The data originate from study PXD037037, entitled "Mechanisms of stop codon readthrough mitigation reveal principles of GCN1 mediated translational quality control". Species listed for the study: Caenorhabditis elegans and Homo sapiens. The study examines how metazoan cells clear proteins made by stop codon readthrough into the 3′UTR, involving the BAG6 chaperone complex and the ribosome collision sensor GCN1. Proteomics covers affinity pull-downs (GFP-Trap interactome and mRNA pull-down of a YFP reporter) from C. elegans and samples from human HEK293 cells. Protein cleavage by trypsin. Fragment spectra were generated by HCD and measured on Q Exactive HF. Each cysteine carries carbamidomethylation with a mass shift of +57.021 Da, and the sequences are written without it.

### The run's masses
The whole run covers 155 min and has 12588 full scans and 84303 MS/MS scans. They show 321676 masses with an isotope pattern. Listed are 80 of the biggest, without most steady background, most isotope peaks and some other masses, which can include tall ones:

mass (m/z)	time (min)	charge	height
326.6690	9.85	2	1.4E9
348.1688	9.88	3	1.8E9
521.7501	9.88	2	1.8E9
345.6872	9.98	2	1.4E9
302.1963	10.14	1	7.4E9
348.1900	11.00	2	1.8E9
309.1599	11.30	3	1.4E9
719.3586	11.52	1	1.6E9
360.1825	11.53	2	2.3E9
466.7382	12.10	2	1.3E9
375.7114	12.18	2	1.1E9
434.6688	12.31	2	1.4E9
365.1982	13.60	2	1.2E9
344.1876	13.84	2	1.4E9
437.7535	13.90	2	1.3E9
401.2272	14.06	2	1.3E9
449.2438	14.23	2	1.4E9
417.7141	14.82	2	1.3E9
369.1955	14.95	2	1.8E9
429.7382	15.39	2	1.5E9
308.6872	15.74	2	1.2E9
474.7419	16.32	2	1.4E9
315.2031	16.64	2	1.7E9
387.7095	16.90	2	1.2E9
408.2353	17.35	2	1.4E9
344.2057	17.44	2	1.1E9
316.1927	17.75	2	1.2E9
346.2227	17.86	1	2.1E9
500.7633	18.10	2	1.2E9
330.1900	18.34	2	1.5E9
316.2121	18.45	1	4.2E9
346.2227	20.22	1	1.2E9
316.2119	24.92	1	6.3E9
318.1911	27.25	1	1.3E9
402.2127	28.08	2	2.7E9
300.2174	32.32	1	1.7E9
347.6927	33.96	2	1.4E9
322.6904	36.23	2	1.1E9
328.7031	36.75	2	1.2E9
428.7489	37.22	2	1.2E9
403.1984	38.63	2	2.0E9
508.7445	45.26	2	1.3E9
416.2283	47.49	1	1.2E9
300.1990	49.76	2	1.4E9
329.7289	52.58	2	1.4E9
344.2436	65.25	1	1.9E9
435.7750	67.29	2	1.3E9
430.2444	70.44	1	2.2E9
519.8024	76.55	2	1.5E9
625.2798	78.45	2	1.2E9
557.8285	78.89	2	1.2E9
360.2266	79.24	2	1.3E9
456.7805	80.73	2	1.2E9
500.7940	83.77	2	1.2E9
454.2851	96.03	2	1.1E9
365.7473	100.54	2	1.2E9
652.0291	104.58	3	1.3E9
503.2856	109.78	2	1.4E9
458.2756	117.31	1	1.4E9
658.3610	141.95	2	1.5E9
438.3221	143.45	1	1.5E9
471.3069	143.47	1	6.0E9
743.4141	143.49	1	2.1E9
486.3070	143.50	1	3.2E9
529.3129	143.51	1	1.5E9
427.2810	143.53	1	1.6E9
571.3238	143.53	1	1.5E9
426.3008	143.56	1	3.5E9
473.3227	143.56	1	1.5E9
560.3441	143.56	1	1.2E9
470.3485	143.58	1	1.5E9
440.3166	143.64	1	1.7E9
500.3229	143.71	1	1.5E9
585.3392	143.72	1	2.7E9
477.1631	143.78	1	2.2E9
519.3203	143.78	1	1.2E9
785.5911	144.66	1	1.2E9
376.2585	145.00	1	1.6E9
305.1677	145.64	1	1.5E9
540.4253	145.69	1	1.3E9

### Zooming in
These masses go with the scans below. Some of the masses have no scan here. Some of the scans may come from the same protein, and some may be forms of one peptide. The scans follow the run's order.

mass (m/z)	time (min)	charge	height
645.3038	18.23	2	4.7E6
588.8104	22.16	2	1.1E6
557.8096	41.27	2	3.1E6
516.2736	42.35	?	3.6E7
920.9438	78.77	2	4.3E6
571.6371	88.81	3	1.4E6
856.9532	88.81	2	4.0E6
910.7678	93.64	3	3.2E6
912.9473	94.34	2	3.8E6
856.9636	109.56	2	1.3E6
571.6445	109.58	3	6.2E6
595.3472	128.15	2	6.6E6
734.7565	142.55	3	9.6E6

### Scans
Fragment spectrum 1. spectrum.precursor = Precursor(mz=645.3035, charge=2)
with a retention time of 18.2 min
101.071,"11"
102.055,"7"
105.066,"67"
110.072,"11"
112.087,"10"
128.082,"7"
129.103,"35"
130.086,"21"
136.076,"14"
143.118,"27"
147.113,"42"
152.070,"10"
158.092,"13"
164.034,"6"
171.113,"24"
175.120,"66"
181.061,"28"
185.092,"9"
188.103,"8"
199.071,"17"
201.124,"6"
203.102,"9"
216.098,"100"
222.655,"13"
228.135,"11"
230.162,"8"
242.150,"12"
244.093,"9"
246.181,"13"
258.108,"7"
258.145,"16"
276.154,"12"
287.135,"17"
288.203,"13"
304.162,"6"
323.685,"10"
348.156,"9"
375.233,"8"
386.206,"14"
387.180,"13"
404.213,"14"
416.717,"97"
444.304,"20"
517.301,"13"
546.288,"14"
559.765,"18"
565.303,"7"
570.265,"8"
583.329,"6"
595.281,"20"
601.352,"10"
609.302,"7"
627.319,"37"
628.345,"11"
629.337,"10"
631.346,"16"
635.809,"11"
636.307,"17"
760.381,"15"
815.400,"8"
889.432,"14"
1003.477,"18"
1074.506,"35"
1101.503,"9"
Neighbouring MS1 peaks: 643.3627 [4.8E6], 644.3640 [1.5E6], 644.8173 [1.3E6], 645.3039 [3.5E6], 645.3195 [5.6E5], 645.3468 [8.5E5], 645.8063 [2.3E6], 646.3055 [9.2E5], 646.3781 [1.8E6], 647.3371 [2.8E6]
Fragment annotation: {"101.071": "immonium Q", "102.055": "immonium E", "129.103": "y1-H2O", "130.086": "y1-NH3", "147.113": "y1", "188.103": "a2", "199.071": "b2-NH3", "216.098": "b2", "258.145": "y2-H2O", "276.154": "y2", "287.135": "b3", "386.206": "y3-H2O", "387.180": "y3-NH3", "404.213": "y3", "517.301": "y4", "631.346": "y5", "636.307": "p-H2O²⁺", "760.381": "y6", "889.432": "y7", "1003.477": "y8", "1074.506": "y9"}
Top candidate: SQANEENLQEK
Conf.: high, 99%
Not ruled out: none

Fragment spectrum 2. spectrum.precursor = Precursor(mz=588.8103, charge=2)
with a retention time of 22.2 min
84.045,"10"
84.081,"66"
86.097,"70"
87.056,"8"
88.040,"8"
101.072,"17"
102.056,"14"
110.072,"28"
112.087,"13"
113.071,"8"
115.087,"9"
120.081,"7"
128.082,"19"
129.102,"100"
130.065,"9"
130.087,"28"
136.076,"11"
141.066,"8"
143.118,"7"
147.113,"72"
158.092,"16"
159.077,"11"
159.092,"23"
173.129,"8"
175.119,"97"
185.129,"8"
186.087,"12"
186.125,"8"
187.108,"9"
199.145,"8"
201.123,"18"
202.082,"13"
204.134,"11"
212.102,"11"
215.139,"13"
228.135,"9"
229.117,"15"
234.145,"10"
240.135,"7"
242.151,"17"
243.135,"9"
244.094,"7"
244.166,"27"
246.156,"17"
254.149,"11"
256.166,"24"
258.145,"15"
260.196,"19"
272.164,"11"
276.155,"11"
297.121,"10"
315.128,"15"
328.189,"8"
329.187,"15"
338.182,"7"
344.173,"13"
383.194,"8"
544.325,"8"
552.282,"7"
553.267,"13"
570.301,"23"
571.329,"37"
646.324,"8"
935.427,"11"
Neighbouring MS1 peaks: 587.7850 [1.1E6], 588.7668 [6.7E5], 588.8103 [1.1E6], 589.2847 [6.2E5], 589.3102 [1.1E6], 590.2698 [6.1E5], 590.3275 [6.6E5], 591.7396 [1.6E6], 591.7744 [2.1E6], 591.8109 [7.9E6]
Fragment annotation: {"84.045": "immonium E-H2O", "84.081": "immonium K-NH3", "86.097": "immonium L/I", "88.040": "immonium D", "101.072": "immonium Q", "102.056": "immonium E", "129.102": "y1-H2O", "130.087": "y1-NH3", "147.113": "y1", "935.427": "y8"}
Top candidate: KLESLQESDK
Conf.: low, 60%
Not ruled out: none

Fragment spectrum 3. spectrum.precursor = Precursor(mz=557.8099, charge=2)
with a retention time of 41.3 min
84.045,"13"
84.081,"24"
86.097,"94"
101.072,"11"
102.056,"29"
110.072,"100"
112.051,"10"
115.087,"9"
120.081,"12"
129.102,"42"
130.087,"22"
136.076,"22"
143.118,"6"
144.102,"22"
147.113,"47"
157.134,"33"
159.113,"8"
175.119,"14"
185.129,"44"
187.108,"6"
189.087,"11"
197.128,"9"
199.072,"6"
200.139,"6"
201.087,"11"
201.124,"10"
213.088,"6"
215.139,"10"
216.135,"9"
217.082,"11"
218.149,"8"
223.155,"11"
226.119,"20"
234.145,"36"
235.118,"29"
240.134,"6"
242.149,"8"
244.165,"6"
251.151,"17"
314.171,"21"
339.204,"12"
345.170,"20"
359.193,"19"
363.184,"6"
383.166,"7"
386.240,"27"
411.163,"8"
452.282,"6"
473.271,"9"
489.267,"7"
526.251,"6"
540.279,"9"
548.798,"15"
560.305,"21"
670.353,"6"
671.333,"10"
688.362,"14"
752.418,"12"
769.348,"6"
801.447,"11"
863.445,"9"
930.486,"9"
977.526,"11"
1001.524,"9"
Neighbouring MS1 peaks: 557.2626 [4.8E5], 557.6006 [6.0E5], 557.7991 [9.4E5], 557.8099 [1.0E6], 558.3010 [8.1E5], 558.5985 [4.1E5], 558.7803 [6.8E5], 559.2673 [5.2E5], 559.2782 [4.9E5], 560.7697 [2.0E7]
Fragment annotation: {"84.045": "immonium E-H2O", "84.081": "immonium K-NH3", "86.097": "immonium L/I", "101.072": "immonium Q", "102.056": "immonium E", "129.102": "y1-H2O", "130.087": "y1-NH3", "147.113": "y1", "157.134": "a2", "185.129": "b2", "200.139": "y2-H2O", "201.124": "y2-NH3", "218.149": "y2", "240.134": "int PAA", "314.171": "b3", "386.240": "y4", "473.271": "y5", "548.798": "p-H2O²⁺", "560.305": "y6", "670.353": "y7-H2O", "671.333": "y7-NH3", "688.362": "y7", "801.447": "y8", "930.486": "y9", "1001.524": "y10"}
Top candidate: IAELQSSPAAK
Conf.: high, 99%
Not ruled out: none

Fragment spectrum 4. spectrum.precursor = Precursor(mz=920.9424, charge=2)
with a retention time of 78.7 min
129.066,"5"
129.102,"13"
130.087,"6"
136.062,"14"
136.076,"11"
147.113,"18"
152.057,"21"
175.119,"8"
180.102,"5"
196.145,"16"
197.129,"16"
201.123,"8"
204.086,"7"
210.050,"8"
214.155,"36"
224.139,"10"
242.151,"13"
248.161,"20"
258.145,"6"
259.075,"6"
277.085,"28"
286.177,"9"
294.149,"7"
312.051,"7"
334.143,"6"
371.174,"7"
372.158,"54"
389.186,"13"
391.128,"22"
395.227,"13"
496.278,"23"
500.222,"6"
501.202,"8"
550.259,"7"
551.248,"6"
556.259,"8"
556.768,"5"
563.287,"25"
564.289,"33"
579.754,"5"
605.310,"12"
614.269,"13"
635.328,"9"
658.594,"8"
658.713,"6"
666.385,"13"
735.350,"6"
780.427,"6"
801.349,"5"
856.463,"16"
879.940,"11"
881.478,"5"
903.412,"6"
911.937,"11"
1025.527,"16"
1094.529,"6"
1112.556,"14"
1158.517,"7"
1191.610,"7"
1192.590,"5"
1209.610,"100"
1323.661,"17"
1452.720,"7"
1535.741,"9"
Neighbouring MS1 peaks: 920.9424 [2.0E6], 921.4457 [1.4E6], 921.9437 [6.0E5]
Fragment annotation: {"129.102": "y1-H2O", "130.087": "y1-NH3", "147.113": "y1", "214.155": "a2", "224.139": "b2-H2O", "242.151": "b2", "248.161": "y2", "259.075": "int M(ox)E-H2O", "277.085": "int M(ox)E", "371.174": "b3-H2O", "372.158": "b3-NH3", "389.186": "b3", "391.128": "int M(ox)EN", "395.227": "y3", "496.278": "y4", "500.222": "b4-H2O", "501.202": "b4-NH3", "605.310": "y12²⁺", "614.269": "b5-H2O", "666.385": "y6", "780.427": "y7", "881.478": "y8", "911.937": "p-H2O²⁺", "1025.527": "y10", "1112.556": "y11", "1191.610": "y12-H2O", "1192.590": "y12-NH3", "1209.610": "y12", "1323.661": "y13", "1452.720": "y14", "1535.741": "y15-CH4SO"}
Top candidate: QIM(ox)ENPSGSTNGLTFTK
Conf.: high, 99%
Not ruled out: none

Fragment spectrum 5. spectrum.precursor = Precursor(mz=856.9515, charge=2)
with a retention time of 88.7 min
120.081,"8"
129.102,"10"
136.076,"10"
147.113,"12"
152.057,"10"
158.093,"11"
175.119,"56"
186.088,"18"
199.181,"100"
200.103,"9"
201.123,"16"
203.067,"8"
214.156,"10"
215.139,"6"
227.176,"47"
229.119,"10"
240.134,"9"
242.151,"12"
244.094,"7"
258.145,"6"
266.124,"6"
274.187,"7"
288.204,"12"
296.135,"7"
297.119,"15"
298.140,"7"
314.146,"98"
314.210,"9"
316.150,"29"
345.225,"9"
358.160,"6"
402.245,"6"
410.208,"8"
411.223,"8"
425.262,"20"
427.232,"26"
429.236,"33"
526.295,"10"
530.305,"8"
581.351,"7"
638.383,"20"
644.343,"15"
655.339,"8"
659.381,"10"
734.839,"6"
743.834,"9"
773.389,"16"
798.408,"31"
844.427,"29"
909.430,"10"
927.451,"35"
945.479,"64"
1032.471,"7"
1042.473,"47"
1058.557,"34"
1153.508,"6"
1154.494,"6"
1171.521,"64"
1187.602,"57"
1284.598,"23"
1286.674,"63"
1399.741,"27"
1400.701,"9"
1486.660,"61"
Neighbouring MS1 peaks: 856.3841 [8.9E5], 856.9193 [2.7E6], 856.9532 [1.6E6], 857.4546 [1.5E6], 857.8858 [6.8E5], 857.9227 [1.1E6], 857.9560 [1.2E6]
Fragment annotation: {"158.093": "a2", "175.119": "y1", "186.088": "b2", "200.103": "int AQ", "201.123": "int VE-CO", "214.156": "int QI-CO", "215.139": "int IT", "229.119": "int VE", "242.151": "int QI", "244.094": "int EN", "274.187": "y2", "296.135": "b3-H2O", "297.119": "b3-NH3", "314.146": "b3", "402.245": "y3", "410.208": "b4-NH3", "427.232": "b4", "526.295": "b5", "530.305": "y5", "644.343": "y6", "655.339": "b6", "773.389": "y7", "844.427": "y8", "927.451": "y9-H2O", "945.479": "y9", "1058.557": "y10", "1187.602": "y11", "1286.674": "y12", "1399.741": "y13"}
Top candidate: NAQIVEITAENGAQVR
Conf.: high, 99%
Not ruled out: none

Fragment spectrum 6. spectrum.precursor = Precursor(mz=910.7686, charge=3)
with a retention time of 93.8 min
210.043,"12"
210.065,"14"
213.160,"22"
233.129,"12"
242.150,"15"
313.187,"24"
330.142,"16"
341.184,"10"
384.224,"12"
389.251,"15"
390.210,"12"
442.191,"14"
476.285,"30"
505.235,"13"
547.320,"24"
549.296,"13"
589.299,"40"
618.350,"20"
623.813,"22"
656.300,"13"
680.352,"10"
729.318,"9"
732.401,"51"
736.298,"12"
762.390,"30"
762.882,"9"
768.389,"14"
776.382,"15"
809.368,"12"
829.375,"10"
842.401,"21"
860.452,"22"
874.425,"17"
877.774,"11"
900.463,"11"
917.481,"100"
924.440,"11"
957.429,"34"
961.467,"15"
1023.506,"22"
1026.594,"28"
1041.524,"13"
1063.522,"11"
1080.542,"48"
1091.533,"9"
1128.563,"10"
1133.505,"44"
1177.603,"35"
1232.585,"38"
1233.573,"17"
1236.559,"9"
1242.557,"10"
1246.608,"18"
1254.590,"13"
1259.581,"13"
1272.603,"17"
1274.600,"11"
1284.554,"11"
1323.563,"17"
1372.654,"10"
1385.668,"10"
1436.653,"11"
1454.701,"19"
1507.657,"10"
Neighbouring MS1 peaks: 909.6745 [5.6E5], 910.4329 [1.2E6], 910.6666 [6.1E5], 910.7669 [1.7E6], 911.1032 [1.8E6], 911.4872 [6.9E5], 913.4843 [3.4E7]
Fragment annotation: {"589.299": "y5", "729.318": "b7", "829.375": "y16-H2O²⁺", "842.401": "b8", "874.425": "y8", "957.429": "b9", "961.467": "y9", "1133.505": "y11", "1232.585": "y12", "1284.554": "b12"}
Top candidate: GGDRDEVIDPTENVVGDSGVEETSPR picked at isotope +1
Conf.: fairly high, 85%
Not ruled out: none

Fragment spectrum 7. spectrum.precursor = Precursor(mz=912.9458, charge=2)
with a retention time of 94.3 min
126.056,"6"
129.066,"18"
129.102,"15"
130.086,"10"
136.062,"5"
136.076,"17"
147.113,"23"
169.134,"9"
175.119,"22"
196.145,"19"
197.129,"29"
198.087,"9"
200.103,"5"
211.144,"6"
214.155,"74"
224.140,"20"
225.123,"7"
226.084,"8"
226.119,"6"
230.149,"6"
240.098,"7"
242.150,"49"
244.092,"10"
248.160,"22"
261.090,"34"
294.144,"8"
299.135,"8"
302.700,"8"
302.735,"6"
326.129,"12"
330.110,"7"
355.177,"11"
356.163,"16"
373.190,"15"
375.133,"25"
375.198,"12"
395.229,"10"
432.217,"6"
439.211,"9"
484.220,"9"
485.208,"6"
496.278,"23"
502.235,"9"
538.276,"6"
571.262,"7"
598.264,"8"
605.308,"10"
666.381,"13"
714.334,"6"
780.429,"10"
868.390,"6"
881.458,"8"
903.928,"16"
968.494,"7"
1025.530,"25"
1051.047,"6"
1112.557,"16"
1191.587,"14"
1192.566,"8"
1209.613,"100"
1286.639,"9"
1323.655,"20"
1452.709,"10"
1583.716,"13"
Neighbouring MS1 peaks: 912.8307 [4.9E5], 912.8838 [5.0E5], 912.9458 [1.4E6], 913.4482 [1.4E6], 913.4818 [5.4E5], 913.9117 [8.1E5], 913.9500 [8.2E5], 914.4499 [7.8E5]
Compared with scan 4, the neutral mass is about 15.99 Da lighter. Recurring here: scan 4's y7, y8, y10, y11, y12, y12²⁺, y13 and y14. Shifted by that mass: that scan's b3 to 373.190.
Fragment annotation: {"129.102": "y1-H2O", "130.086": "y1-NH3", "147.113": "y1", "214.155": "a2", "224.140": "b2-H2O", "225.123": "b2-NH3", "226.084": "int EN-H2O", "230.149": "y2-H2O", "242.150": "b2", "244.092": "int EN", "248.160": "y2", "261.090": "int ME", "299.135": "int NPS", "355.177": "b3-H2O", "356.163": "b3-NH3", "373.190": "b3", "375.133": "int MEN", "395.229": "y3", "484.220": "b4-H2O", "485.208": "b4-NH3", "496.278": "y4", "502.235": "b4", "598.264": "b5-H2O", "605.308": "y12²⁺", "666.381": "y6", "780.429": "y7", "881.458": "y8", "903.928": "p-H2O²⁺", "968.494": "y9", "1025.530": "y10", "1112.557": "y11", "1191.587": "y12-H2O", "1192.566": "y12-NH3", "1209.613": "y12", "1323.655": "y13", "1452.709": "y14", "1583.716": "y15"}
Top candidate: QIMENPSGSTNGLTFTK
Conf.: high, 99%
Not ruled out: none

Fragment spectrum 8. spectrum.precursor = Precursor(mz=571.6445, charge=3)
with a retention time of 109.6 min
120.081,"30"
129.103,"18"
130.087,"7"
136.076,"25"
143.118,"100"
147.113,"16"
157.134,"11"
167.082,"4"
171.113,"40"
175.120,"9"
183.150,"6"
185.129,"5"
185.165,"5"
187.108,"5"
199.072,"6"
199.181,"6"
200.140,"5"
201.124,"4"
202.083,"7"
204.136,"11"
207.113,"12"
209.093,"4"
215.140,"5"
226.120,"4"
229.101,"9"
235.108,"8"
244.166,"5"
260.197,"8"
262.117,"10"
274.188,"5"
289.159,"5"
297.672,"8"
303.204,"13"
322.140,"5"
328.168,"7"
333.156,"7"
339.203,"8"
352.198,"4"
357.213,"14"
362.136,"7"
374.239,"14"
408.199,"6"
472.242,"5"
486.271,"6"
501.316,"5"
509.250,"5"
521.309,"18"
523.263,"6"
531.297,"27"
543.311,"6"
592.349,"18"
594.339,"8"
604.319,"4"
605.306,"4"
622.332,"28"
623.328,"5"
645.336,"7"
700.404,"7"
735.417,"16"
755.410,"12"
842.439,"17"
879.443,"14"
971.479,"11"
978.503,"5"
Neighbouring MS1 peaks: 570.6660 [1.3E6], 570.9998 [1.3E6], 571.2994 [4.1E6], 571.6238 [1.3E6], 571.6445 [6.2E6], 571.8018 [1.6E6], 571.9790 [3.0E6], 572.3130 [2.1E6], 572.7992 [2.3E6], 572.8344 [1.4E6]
Fragment annotation: {"120.081": "immonium F", "129.103": "y1-H2O", "130.087": "y1-NH3", "147.113": "y1", "187.108": "y2-NH3", "204.136": "y2", "215.140": "b2", "303.204": "y3", "328.168": "int PMV", "352.198": "b3", "408.199": "int HNGV", "523.263": "b5", "531.297": "y5", "594.339": "a6", "604.319": "b6-H2O", "605.306": "b6-NH3", "622.332": "b6", "645.336": "y6", "735.417": "b7", "879.443": "y8", "978.503": "y9"}
Top candidate: LTHNGVIVSFNPMVGK
Conf.: high, 99%
Not ruled out: none

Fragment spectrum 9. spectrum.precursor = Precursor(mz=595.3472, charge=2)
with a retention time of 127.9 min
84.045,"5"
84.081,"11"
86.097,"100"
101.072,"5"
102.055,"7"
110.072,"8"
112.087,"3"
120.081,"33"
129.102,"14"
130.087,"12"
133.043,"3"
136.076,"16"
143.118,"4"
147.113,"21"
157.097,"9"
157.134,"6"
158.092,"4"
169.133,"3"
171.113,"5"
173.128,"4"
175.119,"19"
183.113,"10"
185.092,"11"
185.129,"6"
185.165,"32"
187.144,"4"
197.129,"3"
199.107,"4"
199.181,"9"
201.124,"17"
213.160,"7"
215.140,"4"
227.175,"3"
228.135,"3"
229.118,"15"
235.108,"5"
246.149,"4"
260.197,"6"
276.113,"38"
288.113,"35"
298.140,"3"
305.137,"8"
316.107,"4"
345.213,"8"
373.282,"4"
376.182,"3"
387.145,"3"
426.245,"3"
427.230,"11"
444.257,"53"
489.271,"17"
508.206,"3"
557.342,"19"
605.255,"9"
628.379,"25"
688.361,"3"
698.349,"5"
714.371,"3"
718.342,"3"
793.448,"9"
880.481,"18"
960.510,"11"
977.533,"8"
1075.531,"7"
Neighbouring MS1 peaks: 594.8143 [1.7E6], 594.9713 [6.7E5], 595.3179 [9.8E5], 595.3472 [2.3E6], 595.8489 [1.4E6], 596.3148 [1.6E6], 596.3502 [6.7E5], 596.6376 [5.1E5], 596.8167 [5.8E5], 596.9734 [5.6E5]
Fragment annotation: {"84.081": "immonium K-NH3", "86.097": "immonium L/I", "120.081": "immonium F", "129.102": "y1-H2O", "130.087": "y1-NH3", "147.113": "y1", "185.165": "a2", "213.160": "b2", "260.197": "y2", "373.282": "y3", "489.271": "y9²⁺", "605.255": "int PSGTFD", "793.448": "y7", "880.481": "y8", "960.510": "y9-NH3", "977.533": "y9"}
Top candidate: LVPSGTFDILK
Conf.: high, 99%
Not ruled out: none

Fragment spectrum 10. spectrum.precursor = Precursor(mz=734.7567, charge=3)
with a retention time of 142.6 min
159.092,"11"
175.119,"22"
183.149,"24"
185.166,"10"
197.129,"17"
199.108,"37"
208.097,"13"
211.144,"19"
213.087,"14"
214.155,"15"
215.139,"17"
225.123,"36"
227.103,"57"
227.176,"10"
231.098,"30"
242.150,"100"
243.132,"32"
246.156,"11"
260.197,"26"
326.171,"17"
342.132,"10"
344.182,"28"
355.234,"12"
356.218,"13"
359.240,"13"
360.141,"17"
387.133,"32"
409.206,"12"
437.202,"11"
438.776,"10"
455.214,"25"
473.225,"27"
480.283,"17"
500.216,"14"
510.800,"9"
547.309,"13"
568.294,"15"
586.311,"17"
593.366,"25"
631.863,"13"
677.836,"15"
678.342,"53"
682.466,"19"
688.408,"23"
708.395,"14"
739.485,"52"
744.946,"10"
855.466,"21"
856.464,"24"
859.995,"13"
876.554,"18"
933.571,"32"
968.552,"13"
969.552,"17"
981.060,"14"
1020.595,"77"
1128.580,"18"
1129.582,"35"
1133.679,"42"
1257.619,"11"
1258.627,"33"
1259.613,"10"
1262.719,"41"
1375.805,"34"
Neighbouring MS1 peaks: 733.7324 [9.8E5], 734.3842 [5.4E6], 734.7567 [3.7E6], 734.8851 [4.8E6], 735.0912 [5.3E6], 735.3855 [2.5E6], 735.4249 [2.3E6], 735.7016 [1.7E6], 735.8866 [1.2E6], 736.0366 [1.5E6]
Fragment annotation: {"175.119": "y1", "183.149": "int PL-CO", "211.144": "int PL", "213.087": "int ET-H2O", "214.155": "a2", "215.139": "int LE-CO", "225.123": "b2-NH3", "227.176": "int IL", "231.098": "int ET", "242.150": "b2", "243.132": "int LE", "246.156": "y2", "326.171": "int LET-H2O", "342.132": "int ETE-H2O", "344.182": "int LET", "355.234": "b3", "356.218": "int EIL", "359.240": "y3", "360.141": "int ETE", "438.776": "y8²⁺", "473.225": "int LETE", "510.800": "y10²⁺", "568.294": "b5-NH3", "631.863": "y12²⁺", "682.466": "y6", "688.408": "y13²⁺", "739.485": "y7", "744.946": "y14²⁺", "859.995": "y16²⁺", "933.571": "y9", "981.060": "y18²⁺", "1020.595": "y10", "1133.679": "y11", "1262.719": "y12", "1375.805": "y13"}
Top candidate: IQLETEILEISGHGPLILAR
Conf.: high, 99%
Not ruled out: none

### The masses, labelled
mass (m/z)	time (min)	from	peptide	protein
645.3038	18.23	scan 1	SQANEENLQEK	hsr-9
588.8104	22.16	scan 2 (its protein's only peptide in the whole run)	KLESLQESDK (uncertain)	ddl-2, if the peptide is right (rests on one peptide)
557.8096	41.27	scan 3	IAELQSSPAAK	hsr-9
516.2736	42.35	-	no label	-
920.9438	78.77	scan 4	QIM(ox)ENPSGSTNGLTFTK	emc-1
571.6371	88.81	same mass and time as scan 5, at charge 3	NAQIVEITAENGAQVR	emc-1
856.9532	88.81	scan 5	NAQIVEITAENGAQVR	emc-1
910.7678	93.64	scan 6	GGDRDEVIDPTENVVGDSGVEETSPR picked at isotope +1	hsr-9
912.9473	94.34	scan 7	QIMENPSGSTNGLTFTK	emc-1
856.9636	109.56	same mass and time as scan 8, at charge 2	LTHNGVIVSFNPMVGK	emc-1
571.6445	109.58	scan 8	LTHNGVIVSFNPMVGK	emc-1
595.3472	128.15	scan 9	LVPSGTFDILK	emc-1
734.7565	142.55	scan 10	IQLETEILEISGHGPLILAR	emc-1

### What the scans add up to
- Scans 1, 3 and 6: 3 peptides of Protein hsr-9 (hsr-9, Q7JKP6). These scans cover residues 351-376, 439-449 and 620-630 of its 1165 residues.
- Scans 4, 5, 7, 8, 9 and 10: 5 peptides of ER membrane protein complex subunit 1 (emc-1, H2L0C0). These scans cover residues 74-90, 246-265, 269-284, 553-568 and 900-910 of its 946 residues.